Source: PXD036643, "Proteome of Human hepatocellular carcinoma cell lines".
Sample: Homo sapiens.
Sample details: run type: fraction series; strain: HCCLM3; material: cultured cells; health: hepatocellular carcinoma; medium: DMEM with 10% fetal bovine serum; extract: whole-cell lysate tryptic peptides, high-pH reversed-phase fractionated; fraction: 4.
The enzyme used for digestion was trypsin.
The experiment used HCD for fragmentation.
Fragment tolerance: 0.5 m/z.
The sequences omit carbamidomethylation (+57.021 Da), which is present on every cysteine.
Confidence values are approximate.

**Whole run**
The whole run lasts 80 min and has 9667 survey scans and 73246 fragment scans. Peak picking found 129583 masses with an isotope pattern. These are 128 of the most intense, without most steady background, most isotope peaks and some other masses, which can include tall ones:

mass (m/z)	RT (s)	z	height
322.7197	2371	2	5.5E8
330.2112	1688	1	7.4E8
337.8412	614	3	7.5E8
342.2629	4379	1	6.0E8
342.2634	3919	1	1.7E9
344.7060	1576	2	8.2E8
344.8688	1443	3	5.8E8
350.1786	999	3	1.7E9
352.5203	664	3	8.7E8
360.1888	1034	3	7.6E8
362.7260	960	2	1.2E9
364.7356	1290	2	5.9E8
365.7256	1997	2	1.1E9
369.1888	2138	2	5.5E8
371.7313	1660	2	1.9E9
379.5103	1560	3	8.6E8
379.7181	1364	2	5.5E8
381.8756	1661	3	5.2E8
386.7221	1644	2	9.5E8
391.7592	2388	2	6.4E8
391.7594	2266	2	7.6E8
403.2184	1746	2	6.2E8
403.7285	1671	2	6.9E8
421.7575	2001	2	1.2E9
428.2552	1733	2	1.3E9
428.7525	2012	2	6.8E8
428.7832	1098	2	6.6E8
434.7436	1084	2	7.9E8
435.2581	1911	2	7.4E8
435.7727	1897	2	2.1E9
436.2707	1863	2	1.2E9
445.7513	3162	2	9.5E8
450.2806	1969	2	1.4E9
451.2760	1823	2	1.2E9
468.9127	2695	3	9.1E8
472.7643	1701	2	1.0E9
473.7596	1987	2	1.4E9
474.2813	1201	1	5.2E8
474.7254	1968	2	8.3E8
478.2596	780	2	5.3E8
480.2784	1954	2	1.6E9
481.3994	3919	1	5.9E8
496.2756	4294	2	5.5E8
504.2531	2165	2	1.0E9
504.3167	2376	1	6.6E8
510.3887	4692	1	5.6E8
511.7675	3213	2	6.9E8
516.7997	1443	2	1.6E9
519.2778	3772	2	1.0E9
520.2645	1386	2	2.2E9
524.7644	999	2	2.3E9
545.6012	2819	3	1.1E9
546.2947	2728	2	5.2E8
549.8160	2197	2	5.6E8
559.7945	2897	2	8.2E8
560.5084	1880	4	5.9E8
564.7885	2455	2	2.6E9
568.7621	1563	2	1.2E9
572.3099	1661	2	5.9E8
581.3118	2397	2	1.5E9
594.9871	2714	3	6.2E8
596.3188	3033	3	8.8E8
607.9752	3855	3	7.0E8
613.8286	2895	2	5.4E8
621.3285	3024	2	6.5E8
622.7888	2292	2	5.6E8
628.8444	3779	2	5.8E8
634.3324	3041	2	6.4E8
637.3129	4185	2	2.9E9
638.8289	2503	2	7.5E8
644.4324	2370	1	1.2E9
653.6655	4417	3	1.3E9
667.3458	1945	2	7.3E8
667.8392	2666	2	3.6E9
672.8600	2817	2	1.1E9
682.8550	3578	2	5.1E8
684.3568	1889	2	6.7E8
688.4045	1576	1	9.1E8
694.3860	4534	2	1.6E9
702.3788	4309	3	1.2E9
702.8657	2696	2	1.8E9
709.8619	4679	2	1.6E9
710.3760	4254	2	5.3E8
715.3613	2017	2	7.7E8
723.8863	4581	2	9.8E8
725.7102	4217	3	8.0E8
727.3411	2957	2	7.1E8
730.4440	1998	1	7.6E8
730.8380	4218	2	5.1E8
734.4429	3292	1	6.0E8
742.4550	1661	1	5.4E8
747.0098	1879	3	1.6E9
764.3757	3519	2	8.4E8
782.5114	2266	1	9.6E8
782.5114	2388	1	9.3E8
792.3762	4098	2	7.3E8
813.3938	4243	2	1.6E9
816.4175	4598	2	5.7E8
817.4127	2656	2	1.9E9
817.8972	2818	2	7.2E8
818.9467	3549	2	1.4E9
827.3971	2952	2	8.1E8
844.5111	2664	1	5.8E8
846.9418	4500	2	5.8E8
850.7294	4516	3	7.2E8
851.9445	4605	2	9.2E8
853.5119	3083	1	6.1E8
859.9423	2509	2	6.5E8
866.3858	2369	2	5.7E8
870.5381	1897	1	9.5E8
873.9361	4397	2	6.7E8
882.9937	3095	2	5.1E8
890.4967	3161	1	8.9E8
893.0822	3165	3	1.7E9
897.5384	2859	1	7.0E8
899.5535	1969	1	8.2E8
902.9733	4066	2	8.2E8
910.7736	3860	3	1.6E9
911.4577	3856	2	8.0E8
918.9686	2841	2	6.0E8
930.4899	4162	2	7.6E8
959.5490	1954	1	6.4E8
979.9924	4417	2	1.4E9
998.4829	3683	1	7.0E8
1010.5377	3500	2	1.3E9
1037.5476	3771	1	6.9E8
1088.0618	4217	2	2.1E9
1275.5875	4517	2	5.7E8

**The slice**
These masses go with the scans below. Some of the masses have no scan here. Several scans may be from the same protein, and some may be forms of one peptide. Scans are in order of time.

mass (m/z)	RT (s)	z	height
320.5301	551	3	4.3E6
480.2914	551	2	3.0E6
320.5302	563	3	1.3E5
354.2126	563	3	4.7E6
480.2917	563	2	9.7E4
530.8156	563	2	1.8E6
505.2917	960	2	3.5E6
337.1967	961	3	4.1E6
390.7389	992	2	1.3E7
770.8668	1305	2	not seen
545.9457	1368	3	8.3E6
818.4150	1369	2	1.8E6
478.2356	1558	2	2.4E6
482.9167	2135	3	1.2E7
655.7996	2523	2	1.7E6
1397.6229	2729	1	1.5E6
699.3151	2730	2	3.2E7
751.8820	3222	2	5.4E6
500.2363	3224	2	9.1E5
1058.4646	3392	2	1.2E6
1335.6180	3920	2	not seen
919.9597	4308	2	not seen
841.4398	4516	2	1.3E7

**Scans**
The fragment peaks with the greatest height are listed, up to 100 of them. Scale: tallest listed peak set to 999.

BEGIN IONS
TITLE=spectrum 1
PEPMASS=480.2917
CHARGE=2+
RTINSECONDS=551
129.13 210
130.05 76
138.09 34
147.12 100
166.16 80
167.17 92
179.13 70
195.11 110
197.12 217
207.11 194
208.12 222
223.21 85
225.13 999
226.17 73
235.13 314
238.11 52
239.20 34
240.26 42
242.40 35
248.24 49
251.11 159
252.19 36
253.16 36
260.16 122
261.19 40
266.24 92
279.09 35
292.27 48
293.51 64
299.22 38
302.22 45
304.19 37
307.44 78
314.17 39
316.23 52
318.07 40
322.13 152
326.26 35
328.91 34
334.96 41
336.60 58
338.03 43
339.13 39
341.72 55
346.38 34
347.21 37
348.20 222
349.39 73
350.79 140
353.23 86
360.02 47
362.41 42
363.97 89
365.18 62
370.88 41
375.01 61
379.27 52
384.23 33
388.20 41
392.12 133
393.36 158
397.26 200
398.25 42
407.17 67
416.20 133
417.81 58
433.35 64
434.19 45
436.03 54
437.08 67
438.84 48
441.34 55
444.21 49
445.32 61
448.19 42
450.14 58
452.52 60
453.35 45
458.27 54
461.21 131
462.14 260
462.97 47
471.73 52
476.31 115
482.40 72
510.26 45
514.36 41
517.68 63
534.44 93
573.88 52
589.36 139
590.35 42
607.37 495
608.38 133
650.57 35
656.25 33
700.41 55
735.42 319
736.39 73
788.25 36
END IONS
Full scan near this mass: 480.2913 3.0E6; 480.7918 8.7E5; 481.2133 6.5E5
Fragment assignments: 129.13 -> y1-H2O, 147.12 -> y1, 197.12 -> a2, 207.11 -> b2-H2O, 225.13 -> b2, 260.16 -> y2, 350.79 -> b6^2, 353.23 -> b3, 379.27 -> y3-H2O, 397.26 -> y3, 398.25 -> y3 13C, 450.14 -> b4, 510.26 -> y4, 589.36 -> y5-H2O, 607.37 -> y5, 608.38 -> y5 13C, 700.41 -> b6, 735.42 -> y6, 736.39 -> y6 13C
Sequences that fit:
1. SHKPLHLK, 99%

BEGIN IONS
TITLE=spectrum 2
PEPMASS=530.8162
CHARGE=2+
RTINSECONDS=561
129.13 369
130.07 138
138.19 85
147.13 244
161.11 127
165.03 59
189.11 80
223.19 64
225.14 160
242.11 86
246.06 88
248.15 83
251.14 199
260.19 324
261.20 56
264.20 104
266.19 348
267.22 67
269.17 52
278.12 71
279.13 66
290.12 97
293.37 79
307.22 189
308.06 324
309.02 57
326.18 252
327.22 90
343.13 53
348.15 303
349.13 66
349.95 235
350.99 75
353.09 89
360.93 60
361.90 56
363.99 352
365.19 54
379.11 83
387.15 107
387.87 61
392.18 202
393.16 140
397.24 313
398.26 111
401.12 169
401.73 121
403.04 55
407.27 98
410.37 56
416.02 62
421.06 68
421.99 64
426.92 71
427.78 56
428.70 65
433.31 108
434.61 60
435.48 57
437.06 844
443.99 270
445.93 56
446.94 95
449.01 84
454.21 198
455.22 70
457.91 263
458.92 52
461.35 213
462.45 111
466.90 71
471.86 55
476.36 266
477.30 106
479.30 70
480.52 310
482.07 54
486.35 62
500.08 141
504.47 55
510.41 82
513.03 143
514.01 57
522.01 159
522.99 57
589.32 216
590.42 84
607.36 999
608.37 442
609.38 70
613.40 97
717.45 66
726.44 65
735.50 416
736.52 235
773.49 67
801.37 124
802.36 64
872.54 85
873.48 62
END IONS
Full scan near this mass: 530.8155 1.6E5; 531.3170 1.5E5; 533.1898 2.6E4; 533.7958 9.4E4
Relative to scan 1, the neutral mass is about 101.05 Da heavier. Shared peaks include scan 1's y1, y2, y3, y4, y5 and y6. Shifted by that mass: that scan's b2 to 326.18 (b3 here), b3 to 454.21 (b4 here), b6 to 801.37 (b7 here).
Fragment assignments: 129.13 -> y1-H2O, 147.13 -> y1, 161.11 -> a2, 189.11 -> b2, 260.19 -> y2, 308.06 -> b3-H2O, 326.18 -> b3, 397.24 -> y3, 398.26 -> y3 13C, 437.06 -> y7^2, 454.21 -> b4, 455.22 -> b4 13C, 480.52 -> y8^2, 510.41 -> y4, 522.01 -> precursor-H2O^2, 607.36 -> y5, 608.37 -> y5 13C, 717.45 -> y6-H2O, 735.50 -> y6, 736.52 -> y6 13C, 801.37 -> b7, 802.36 -> b7 13C, 872.54 -> y7
Sequences that fit:
1. TSHKPLHLK, 99%

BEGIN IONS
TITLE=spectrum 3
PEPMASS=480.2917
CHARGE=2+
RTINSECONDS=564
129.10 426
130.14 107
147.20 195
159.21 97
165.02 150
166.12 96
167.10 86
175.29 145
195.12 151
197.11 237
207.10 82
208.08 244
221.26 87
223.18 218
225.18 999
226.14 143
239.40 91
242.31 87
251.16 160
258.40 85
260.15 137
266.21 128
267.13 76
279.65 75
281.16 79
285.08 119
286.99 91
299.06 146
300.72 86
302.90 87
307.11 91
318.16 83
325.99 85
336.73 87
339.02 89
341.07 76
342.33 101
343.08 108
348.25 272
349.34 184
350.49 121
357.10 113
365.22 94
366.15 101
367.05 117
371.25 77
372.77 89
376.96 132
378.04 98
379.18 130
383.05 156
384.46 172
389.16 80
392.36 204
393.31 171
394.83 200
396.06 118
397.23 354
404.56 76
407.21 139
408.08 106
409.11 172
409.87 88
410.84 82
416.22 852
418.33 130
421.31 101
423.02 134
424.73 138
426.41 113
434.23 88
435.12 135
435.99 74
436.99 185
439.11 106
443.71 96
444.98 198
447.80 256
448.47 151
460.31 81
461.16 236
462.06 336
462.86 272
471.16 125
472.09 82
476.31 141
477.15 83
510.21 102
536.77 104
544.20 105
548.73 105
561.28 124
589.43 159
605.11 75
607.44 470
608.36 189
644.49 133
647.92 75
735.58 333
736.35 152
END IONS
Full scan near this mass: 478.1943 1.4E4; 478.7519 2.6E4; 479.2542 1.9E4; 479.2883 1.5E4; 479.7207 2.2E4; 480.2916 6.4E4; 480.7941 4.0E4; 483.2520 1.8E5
Same precursor as scan 1 and at about the same time. Shared peaks include scan 1's b2, y1, y3, y5 and y6.
Fragment assignments: 129.10 -> y1-H2O, 147.20 -> y1, 197.11 -> a2, 225.18 -> b2, 397.23 -> y3, 607.44 -> y5, 608.36 -> y5 13C, 735.58 -> y6
Sequences that fit:
1. SHKPLHLK, 99%

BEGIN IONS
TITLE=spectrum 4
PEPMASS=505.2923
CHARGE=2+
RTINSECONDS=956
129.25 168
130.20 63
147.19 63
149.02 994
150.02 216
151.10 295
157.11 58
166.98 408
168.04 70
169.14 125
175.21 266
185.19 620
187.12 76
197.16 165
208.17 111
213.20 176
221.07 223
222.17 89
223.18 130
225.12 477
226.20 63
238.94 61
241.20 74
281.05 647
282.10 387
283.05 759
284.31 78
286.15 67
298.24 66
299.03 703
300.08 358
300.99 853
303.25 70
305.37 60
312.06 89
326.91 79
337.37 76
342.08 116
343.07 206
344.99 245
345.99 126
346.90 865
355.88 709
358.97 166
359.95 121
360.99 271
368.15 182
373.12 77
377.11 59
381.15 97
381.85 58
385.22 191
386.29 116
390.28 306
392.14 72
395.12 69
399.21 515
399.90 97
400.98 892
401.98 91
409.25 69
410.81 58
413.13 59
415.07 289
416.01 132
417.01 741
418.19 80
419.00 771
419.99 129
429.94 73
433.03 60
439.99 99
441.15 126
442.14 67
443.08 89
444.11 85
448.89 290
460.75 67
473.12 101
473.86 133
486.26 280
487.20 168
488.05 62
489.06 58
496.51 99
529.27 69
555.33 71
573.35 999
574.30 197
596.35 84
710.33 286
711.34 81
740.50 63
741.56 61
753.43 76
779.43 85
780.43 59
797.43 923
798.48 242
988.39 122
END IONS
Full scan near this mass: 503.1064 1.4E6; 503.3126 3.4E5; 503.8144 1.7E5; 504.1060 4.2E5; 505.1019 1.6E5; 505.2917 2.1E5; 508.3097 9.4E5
Fragment assignments: 157.11 -> y1-H2O, 175.21 -> y1, 185.19 -> a2, 213.20 -> b2, 355.88 -> y6^2, 368.15 -> y3-NH3, 385.22 -> y3, 399.21 -> y7^2, 448.89 -> y8^2, 486.26 -> y4, 496.51 -> precursor-H2O^2, 555.33 -> y5-H2O, 573.35 -> y5, 574.30 -> y5 13C, 710.33 -> y6, 711.34 -> y6 13C, 779.43 -> y7-H2O, 797.43 -> y7, 798.48 -> y7 13C
Sequences that fit:
1. LVSHSTPIR, 99%

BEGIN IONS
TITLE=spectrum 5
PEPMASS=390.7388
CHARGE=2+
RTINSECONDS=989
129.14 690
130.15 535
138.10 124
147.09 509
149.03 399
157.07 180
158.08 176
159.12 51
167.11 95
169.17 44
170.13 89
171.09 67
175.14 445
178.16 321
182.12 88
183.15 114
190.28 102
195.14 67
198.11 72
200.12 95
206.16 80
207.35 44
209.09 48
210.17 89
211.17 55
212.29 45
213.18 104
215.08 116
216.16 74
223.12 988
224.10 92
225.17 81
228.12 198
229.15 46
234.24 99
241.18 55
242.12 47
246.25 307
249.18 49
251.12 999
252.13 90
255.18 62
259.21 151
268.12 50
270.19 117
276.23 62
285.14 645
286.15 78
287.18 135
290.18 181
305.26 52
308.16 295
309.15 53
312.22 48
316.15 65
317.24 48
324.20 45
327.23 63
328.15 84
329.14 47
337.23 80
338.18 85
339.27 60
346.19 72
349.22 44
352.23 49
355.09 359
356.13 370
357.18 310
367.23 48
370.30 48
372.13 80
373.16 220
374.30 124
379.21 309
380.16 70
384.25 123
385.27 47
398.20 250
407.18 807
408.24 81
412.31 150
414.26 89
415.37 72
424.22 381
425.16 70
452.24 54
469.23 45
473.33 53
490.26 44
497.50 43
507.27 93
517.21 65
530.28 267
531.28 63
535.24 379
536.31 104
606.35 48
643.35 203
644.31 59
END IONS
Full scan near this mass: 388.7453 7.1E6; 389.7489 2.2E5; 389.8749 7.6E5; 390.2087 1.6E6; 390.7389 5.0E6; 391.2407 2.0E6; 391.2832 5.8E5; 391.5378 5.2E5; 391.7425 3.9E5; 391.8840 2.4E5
Fragment assignments: 129.14 -> y1-H2O, 147.09 -> y1, 223.12 -> a2, 228.12 -> y2-H2O, 246.25 -> y2, 251.12 -> b2, 290.18 -> b3-H2O, 308.16 -> b3, 356.13 -> y3-H2O, 407.18 -> b4, 408.24 -> b4 13C, 473.33 -> y4, 517.21 -> b5-H2O, 530.28 -> y5, 531.28 -> y5 13C, 535.24 -> b5, 536.31 -> b5 13C, 643.35 -> y6, 644.31 -> y6 13C
Sequences that fit:
1. HLGVQVK, 99%

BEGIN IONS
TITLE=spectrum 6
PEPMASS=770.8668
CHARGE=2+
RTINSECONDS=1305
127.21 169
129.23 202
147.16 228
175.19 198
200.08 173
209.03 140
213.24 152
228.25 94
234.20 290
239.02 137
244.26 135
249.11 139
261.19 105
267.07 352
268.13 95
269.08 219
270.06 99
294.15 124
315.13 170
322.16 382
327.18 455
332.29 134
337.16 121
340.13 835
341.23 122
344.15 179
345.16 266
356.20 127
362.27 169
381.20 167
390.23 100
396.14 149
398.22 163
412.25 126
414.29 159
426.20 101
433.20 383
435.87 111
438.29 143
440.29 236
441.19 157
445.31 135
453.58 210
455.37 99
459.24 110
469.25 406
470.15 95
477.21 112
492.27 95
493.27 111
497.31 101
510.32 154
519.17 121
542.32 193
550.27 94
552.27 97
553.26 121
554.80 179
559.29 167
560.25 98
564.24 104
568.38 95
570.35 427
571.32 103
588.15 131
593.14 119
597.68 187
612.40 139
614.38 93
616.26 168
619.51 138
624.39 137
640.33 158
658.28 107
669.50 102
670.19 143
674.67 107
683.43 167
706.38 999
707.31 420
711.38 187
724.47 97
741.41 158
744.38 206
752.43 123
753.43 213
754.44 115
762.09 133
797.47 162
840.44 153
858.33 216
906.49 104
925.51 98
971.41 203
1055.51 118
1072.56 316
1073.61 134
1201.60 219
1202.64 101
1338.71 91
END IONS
Fragment assignments: 147.16 -> y1, 175.19 -> a2, 234.20 -> y2, 322.16 -> b3-H2O, 340.13 -> b3, 344.15 -> y3-H2O, 345.16 -> y3-NH3, 362.27 -> y3, 433.20 -> y4, 469.25 -> b4, 470.15 -> b4 13C, 552.27 -> y5-H2O, 553.26 -> y5-NH3, 570.35 -> y5, 571.32 -> y5 13C, 616.26 -> b5, 683.43 -> y6, 744.38 -> b6, 762.09 -> precursor-H2O^2, 797.47 -> y7, 840.44 -> b7-H2O, 858.33 -> b7, 925.51 -> y8, 971.41 -> b8, 1055.51 -> y9-NH3, 1072.56 -> y9, 1073.61 -> y9 13C, 1201.60 -> y10, 1202.64 -> y10 13C, 1338.71 -> y11
Sequences that fit:
1. AMHEFQNLHAQSK, 99%

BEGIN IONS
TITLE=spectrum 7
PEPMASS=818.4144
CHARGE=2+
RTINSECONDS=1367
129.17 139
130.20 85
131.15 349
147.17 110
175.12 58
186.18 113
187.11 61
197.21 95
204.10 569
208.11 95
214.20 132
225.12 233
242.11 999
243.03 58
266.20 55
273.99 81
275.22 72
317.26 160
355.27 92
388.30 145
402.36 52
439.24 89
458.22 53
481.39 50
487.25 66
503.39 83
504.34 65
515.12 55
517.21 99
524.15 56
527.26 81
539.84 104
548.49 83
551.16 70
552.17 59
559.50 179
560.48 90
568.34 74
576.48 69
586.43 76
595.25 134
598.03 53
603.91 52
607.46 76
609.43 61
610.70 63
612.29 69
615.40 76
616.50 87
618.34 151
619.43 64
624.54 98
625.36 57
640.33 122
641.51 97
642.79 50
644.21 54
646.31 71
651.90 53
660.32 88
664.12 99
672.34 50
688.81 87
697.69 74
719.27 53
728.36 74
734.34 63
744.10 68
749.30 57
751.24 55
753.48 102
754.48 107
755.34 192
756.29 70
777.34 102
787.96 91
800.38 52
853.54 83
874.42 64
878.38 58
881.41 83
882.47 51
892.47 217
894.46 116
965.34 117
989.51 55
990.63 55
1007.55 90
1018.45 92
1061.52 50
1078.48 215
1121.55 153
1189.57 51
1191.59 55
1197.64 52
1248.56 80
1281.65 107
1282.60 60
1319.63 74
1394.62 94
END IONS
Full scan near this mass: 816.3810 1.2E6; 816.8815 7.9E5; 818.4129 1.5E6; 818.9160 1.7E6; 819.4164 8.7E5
Fragment assignments: 129.17 -> y1-H2O, 147.17 -> y1, 186.18 -> y2-H2O, 204.10 -> y2, 214.20 -> a2, 225.12 -> b2-NH3, 242.11 -> b2, 317.26 -> y3, 355.27 -> b3, 388.30 -> y4, 487.25 -> a4, 515.12 -> b4, 517.21 -> y5, 618.34 -> y6, 619.43 -> y6 13C, 660.32 -> b11^2, 755.34 -> y7, 756.29 -> y7 13C, 874.42 -> y8-H2O, 881.41 -> b7, 882.47 -> b7 13C, 892.47 -> y8, 1018.45 -> b8, 1121.55 -> y10, 1248.56 -> b10, 1281.65 -> y11, 1282.60 -> y11 13C, 1319.63 -> b11, 1394.62 -> y12
Sequences that fit:
1. LQICTQHHTEAIGK, 99%

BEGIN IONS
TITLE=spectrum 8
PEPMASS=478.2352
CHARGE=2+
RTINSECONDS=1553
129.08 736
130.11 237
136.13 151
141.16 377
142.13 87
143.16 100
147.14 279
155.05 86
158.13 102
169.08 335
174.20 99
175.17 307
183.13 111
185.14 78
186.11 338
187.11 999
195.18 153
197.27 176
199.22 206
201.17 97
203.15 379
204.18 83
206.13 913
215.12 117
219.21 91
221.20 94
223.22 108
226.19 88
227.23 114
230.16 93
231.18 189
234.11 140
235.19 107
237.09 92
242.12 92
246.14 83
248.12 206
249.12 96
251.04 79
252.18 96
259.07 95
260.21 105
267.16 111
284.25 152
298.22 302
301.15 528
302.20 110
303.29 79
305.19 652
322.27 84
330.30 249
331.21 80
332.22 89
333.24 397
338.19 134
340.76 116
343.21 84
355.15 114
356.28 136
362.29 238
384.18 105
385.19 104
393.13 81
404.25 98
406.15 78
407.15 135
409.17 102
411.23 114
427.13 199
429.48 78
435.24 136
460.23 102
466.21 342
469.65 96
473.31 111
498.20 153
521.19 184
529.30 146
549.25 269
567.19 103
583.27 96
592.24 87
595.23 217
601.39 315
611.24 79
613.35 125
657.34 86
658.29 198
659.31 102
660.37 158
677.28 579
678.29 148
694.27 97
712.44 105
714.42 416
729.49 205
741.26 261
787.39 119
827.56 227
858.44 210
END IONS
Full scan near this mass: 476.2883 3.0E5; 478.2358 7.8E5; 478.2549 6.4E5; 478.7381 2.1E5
Fragment assignments: 129.08 -> y1-H2O, 141.16 -> a2, 147.14 -> y1, 169.08 -> b2, 230.16 -> y2-H2O, 231.18 -> y2-NH3, 248.12 -> y2, 298.22 -> b3, 343.21 -> y3-H2O, 435.24 -> b4, 595.23 -> b5, 658.29 -> y5, 659.31 -> y5 13C, 787.39 -> y6, 858.44 -> y7
Sequences that fit:
1. PAEHCITK, 90%

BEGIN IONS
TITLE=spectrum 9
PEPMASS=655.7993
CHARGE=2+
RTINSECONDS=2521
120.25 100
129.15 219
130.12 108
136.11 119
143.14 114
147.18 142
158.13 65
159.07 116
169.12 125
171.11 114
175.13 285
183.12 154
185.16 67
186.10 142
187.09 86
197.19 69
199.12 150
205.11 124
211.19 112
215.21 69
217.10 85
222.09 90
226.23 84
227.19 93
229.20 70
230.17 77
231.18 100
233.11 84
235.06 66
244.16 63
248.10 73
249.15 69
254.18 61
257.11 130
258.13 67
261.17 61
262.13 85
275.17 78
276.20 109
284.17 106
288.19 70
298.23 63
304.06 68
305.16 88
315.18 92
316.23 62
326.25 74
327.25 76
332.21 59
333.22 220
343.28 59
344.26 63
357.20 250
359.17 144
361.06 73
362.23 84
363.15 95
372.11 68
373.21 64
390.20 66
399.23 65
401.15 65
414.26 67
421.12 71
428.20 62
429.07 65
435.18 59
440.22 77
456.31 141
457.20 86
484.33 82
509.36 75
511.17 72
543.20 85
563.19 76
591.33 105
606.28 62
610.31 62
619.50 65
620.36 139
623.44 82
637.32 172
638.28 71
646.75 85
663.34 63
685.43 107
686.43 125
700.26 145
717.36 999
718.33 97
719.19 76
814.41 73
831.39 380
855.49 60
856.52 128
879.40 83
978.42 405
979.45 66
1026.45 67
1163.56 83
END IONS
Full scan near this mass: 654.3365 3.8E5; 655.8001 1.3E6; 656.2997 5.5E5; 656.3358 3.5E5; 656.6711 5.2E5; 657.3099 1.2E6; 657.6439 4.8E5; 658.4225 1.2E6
Fragment assignments: 158.13 -> y1-NH3, 175.13 -> y1, 205.11 -> b2, 304.06 -> y2, 305.16 -> a3, 315.18 -> b3-H2O, 333.22 -> b3, 359.17 -> y6^2, 563.19 -> y4, 620.36 -> y5, 646.75 -> precursor-H2O^2, 663.34 -> a6, 717.36 -> y6, 718.33 -> y6 13C, 814.41 -> y7-NH3, 831.39 -> y7, 978.42 -> y8, 1163.56 -> y10
Sequences that fit:
1. FGQFNPGCVER, 99%

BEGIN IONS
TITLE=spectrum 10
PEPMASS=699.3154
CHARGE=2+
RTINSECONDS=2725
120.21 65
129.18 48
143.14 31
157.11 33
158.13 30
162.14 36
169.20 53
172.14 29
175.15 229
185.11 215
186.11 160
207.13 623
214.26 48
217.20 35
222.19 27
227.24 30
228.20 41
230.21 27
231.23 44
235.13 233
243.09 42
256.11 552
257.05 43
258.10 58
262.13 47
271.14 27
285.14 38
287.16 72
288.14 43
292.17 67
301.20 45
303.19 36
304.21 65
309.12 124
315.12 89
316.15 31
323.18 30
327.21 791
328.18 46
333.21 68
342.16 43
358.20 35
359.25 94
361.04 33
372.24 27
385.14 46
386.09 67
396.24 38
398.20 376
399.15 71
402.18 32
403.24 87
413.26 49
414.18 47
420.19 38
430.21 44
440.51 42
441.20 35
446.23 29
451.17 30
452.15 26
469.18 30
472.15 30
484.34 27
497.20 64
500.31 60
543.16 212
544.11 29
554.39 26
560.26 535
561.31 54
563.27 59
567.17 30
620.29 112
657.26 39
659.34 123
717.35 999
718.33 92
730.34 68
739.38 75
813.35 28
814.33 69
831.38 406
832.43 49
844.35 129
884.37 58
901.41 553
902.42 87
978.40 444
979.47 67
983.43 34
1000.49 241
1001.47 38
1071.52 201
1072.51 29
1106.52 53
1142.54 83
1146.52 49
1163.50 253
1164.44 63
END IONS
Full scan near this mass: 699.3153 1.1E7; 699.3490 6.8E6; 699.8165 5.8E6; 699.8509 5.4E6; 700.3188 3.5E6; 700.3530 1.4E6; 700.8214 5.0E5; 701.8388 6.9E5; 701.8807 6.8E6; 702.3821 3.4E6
Relative to scan 9, the neutral mass is about 87.03 Da heavier. Recurring here: scan 9's y2, y4, y5, y6, y6^2, y7, y8 and y10. Shifted by that mass: that scan's b2 to 292.17 (b3 here), b3 to 420.19 (b4 here).
Fragment assignments: 120.21 -> imm F, 157.11 -> y1-H2O, 175.15 -> y1, 207.13 -> a2, 217.20 -> b2-H2O, 235.13 -> b2, 287.16 -> y2-NH3, 292.17 -> b3, 304.21 -> y2, 359.25 -> y6^2, 402.18 -> b4-H2O, 403.24 -> y3, 420.19 -> b4, 563.27 -> y4, 567.17 -> b5, 620.29 -> y5, 717.35 -> y6, 718.33 -> y6 13C, 813.35 -> y7-H2O, 814.33 -> y7-NH3, 831.38 -> y7, 832.43 -> y7 13C, 978.40 -> y8, 979.47 -> y8 13C, 1106.52 -> y9, 1146.52 -> y10-NH3, 1163.50 -> y10, 1164.44 -> y10 13C
Sequences that fit:
1. SFGQFNPGCVER, 99%

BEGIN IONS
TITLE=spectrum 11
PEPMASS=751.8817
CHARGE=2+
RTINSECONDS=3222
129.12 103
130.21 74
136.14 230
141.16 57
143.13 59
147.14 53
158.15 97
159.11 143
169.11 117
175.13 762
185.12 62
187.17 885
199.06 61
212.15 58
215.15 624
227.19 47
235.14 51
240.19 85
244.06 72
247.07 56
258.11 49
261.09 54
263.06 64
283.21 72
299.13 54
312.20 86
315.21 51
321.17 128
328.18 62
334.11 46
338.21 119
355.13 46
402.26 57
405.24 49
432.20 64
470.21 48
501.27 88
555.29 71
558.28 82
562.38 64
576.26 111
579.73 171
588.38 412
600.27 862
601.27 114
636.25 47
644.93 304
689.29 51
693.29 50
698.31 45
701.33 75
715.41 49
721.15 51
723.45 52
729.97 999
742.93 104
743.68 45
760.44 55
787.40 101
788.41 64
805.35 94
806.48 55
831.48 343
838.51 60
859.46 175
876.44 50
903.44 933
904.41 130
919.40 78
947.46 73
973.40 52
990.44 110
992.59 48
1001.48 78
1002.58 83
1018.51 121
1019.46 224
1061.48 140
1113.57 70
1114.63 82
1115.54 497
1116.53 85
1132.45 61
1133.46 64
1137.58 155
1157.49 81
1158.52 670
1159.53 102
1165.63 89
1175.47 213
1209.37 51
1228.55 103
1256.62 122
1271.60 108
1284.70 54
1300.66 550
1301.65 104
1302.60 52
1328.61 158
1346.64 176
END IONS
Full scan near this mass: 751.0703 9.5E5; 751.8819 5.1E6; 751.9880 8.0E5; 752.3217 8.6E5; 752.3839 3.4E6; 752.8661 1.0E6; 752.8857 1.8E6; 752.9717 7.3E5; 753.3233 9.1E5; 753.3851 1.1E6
Fragment assignments: nothing assigned
Sequences that fit: not identified

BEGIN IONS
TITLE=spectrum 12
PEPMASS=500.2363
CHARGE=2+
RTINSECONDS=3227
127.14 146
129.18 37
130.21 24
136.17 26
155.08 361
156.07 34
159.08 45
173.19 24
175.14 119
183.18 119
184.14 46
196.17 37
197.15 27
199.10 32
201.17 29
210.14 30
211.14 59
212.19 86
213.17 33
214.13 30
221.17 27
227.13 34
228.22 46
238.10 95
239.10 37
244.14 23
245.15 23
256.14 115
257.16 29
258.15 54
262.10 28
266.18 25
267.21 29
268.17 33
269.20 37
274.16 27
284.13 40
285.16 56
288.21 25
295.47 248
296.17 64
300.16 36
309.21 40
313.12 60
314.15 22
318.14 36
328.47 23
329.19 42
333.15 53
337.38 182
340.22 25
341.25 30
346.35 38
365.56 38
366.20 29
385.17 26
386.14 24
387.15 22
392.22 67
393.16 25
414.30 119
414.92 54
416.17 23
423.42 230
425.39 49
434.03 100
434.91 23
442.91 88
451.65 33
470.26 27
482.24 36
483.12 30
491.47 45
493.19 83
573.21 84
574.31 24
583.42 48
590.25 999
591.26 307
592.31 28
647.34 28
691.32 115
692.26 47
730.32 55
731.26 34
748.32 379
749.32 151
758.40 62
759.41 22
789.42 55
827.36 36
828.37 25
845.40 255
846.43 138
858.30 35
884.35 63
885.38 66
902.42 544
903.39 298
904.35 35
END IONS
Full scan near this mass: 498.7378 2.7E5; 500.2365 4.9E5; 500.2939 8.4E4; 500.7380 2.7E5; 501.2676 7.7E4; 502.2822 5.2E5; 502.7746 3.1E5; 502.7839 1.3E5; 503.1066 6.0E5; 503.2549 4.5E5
Fragment assignments: 127.14 -> a2, 155.08 -> b2, 175.14 -> y1, 244.14 -> y2-H2O, 262.10 -> y2, 309.21 -> b4, 333.15 -> y3, 337.38 -> y6-H2O^2, 392.22 -> b5-H2O, 393.16 -> b5-H2O 13C, 414.30 -> y8-H2O^2, 423.42 -> y8^2, 442.91 -> y9-H2O^2, 493.19 -> y4, 573.21 -> y5-NH3, 574.31 -> y5-NH3 13C, 590.25 -> y5, 591.26 -> y5 13C, 691.32 -> y6, 692.26 -> y6 13C, 730.32 -> y7-H2O, 748.32 -> y7, 749.32 -> y7 13C, 827.36 -> y8-H2O, 845.40 -> y8, 846.43 -> y8 13C, 884.35 -> y9-H2O, 885.38 -> y9-NH3, 902.42 -> y9, 903.39 -> y9 13C
Sequences that fit:
1. PGPGTPCASR, 99%

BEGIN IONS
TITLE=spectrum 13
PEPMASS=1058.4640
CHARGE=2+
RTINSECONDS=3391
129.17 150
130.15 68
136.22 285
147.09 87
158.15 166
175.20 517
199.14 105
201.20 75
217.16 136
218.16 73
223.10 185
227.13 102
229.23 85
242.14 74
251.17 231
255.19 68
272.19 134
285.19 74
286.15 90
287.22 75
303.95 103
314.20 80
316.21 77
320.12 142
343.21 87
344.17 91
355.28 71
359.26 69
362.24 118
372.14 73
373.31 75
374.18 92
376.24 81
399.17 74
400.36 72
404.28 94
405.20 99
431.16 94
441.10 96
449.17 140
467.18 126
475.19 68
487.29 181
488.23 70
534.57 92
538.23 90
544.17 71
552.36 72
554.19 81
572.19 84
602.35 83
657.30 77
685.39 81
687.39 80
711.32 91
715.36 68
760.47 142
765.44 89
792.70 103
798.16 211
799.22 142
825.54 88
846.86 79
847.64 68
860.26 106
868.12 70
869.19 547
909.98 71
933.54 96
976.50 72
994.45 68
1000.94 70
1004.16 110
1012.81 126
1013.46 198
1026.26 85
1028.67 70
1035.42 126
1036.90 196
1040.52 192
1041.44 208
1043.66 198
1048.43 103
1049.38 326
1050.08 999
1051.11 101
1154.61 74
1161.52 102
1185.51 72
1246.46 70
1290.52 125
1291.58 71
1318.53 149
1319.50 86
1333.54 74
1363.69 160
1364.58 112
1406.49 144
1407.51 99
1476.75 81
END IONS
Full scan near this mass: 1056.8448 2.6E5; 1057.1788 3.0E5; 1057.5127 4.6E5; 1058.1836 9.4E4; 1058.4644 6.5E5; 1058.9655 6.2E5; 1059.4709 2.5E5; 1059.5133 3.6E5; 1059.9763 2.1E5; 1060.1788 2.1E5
Fragment assignments: nothing assigned
Sequences that fit: none found

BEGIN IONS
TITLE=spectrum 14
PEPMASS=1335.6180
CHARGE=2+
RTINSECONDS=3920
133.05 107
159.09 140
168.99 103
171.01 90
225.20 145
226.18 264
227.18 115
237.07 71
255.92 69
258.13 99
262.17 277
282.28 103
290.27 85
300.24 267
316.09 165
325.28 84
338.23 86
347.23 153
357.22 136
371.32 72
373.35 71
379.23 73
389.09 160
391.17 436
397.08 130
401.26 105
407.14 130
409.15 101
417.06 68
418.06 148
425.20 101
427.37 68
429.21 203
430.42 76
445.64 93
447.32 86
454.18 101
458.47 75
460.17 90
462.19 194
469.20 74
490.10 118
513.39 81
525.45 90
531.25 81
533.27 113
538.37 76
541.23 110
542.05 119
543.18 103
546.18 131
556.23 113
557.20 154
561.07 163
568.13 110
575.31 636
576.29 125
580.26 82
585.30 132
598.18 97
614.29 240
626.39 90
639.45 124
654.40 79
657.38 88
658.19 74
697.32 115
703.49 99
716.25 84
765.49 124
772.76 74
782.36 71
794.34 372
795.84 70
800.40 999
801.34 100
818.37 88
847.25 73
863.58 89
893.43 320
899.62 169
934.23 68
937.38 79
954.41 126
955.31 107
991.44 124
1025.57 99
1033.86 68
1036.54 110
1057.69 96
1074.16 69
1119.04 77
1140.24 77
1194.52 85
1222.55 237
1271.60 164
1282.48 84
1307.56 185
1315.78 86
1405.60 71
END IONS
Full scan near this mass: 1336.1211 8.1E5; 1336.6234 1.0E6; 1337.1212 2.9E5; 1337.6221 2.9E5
Fragment assignments: 159.09 -> imm W, 262.17 -> b2, 373.35 -> b3-H2O, 391.17 -> b3, 407.14 -> y3, 462.19 -> a4, 490.10 -> b4, 533.27 -> a5, 561.07 -> b5, 575.31 -> y5, 576.29 -> y5 13C, 614.29 -> b6-H2O, 703.49 -> y6, 782.36 -> y7-H2O, 800.40 -> y7, 801.34 -> y7 13C, 818.37 -> b7, 847.25 -> y15^2, 899.62 -> y8, 1036.54 -> y9
Sequences that fit:
1. TCEVAAWCPVEDDTHVPQPAFLK, 99%

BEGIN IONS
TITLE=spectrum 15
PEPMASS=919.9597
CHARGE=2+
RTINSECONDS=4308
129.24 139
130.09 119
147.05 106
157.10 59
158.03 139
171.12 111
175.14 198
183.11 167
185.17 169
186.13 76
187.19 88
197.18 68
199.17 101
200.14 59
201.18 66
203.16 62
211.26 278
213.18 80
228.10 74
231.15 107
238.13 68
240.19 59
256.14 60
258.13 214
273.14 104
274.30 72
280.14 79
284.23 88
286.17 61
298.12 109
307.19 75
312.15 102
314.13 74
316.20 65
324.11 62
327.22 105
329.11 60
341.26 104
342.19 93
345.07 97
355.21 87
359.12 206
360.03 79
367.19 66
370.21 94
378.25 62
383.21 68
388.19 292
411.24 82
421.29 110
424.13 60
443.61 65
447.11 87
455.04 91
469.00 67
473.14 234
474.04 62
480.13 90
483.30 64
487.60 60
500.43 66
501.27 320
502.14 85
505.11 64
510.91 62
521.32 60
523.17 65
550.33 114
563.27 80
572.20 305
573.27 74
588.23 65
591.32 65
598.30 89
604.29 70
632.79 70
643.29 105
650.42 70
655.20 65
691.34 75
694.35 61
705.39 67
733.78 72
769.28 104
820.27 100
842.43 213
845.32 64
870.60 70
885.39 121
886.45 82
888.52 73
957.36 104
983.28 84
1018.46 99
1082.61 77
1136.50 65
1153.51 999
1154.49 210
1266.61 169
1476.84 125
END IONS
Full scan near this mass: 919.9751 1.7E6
Fragment assignments: 147.05 -> a2, 158.03 -> y1-NH3 or b2-NH3, 175.14 -> b2 or y1, 256.14 -> y2-H2O, 258.13 -> b3-H2O, 345.07 -> b4-H2O, 421.29 -> y3, 550.33 -> y4, 573.27 -> b6, 842.43 -> y6, 957.36 -> y7, 1136.50 -> y9-NH3, 1153.51 -> y9, 1154.49 -> y9 13C, 1266.61 -> y10, 1476.84 -> y12
Sequences that fit:
1. SSTSPLLPVDYEEFVR, 99%

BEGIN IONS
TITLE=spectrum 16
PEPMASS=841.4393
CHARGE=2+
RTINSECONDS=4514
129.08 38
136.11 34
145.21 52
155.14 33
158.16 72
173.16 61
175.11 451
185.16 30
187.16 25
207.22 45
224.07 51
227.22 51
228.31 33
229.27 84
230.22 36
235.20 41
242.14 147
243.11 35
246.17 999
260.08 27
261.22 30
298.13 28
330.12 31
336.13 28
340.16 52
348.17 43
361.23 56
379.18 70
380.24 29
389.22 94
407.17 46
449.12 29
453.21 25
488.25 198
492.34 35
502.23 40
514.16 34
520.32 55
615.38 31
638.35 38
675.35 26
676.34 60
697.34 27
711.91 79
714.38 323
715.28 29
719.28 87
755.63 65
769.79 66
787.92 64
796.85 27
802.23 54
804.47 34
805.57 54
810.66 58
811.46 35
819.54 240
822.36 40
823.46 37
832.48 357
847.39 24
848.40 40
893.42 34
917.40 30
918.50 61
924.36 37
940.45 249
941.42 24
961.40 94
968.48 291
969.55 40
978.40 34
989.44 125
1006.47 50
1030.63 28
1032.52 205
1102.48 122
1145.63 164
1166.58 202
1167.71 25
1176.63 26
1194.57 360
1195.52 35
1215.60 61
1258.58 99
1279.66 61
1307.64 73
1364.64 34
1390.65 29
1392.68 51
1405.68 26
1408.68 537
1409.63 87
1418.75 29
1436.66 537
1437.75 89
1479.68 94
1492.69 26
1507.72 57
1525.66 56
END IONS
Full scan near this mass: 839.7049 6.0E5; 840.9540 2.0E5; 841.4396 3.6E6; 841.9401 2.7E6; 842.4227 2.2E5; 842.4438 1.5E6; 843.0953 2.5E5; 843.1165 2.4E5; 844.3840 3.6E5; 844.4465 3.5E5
Fragment assignments: 155.14 -> b2-H2O, 158.16 -> y1-NH3, 173.16 -> b2, 175.11 -> y1, 242.14 -> b3-H2O, 246.17 -> y2, 260.08 -> b3, 379.18 -> a4, 389.22 -> b4-H2O, 407.17 -> b4, 488.25 -> y4, 492.34 -> a5, 502.23 -> b5-H2O, 520.32 -> b5, 615.38 -> b6-H2O, 638.35 -> y11^2, 676.34 -> a7, 697.34 -> y6-NH3, 711.91 -> y12^2, 714.38 -> y6, 715.28 -> y6 13C, 832.48 -> precursor-H2O^2, 847.39 -> y7-H2O, 848.40 -> y7-NH3, 940.45 -> a9, 961.40 -> y8-NH3, 968.48 -> b9, 969.55 -> b9 13C, 978.40 -> y8, 1032.52 -> y9-NH3, 1145.63 -> y10-NH3, 1166.58 -> a11, 1176.63 -> b11-H2O, 1194.57 -> b11, 1195.52 -> b11 13C, 1258.58 -> y11-NH3, 1279.66 -> a12, 1307.64 -> b12, 1405.68 -> y12-NH3, 1408.68 -> a13, 1418.75 -> b13-H2O, 1436.66 -> b13, 1437.75 -> b13 13C, 1479.68 -> a14, 1492.69 -> y13-NH3, 1507.72 -> b14
Sequences that fit:
1. ATSFLLALEPELEAR + a sodium ion in place of a proton (+21.982 Da) (site open), 90%

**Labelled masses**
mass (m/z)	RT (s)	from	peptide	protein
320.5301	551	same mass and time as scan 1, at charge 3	SHKPLHLK	ZMIZ1
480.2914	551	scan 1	SHKPLHLK	ZMIZ1
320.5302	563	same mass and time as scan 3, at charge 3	SHKPLHLK	ZMIZ1
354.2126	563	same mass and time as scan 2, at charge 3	TSHKPLHLK	ZMIZ1
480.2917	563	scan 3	SHKPLHLK	ZMIZ1
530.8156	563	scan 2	TSHKPLHLK	ZMIZ1
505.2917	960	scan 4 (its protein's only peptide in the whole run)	LVSHSTPIR	TSPYL2 (rests on one peptide)
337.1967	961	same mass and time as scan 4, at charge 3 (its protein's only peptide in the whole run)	LVSHSTPIR	TSPYL2 (rests on one peptide)
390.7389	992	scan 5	HLGVQVK	RPN1
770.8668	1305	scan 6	AMHEFQNLHAQSK	GYS1
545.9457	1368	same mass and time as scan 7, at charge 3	LQICTQHHTEAIGK	OSBPL11
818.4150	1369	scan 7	LQICTQHHTEAIGK	OSBPL11
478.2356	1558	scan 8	PAEHCITK	ZMIZ1 (or a close relative)
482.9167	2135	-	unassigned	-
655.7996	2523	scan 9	FGQFNPGCVER	RBM47
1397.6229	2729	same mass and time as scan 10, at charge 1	SFGQFNPGCVER	RBM47
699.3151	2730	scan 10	SFGQFNPGCVER	RBM47
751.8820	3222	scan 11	unassigned	-
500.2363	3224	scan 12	PGPGTPCASR	C8orf33
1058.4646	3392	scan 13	unassigned	-
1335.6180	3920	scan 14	TCEVAAWCPVEDDTHVPQPAFLK	P2RX4
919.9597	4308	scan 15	SSTSPLLPVDYEEFVR	GYS1
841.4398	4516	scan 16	ATSFLLALEPELEAR, carrying a sodium ion in place of a proton (+21.982 Da) at an undetermined site	RPN1

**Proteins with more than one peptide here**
- Scans 1, 2, 3 and 8: 3 peptides of Zinc finger MIZ domain-containing protein 1 (ZMIZ1, Q9ULJ6). These scans cover residues 646-654 and 701-708 of its 1067 residues. 1 of the peptides could also come from a close relative.
- Scans 5 and 16: 2 peptides of Dolichyl-diphosphooligosaccharide--protein glycosyltransferase subunit 1 (RPN1, P04843). These scans cover residues 66-80 and 83-89 of its 607 residues.
- Scans 6 and 15: 2 peptides of Glycogen [starch] synthase, muscle (GYS1, P13807). These scans cover residues 289-301 and 483-498 of its 737 residues.
- Scans 9 and 10: 2 peptides of RNA-binding protein 47 (RBM47, A0AV96). These scans cover residues 265-276 of its 593 residues.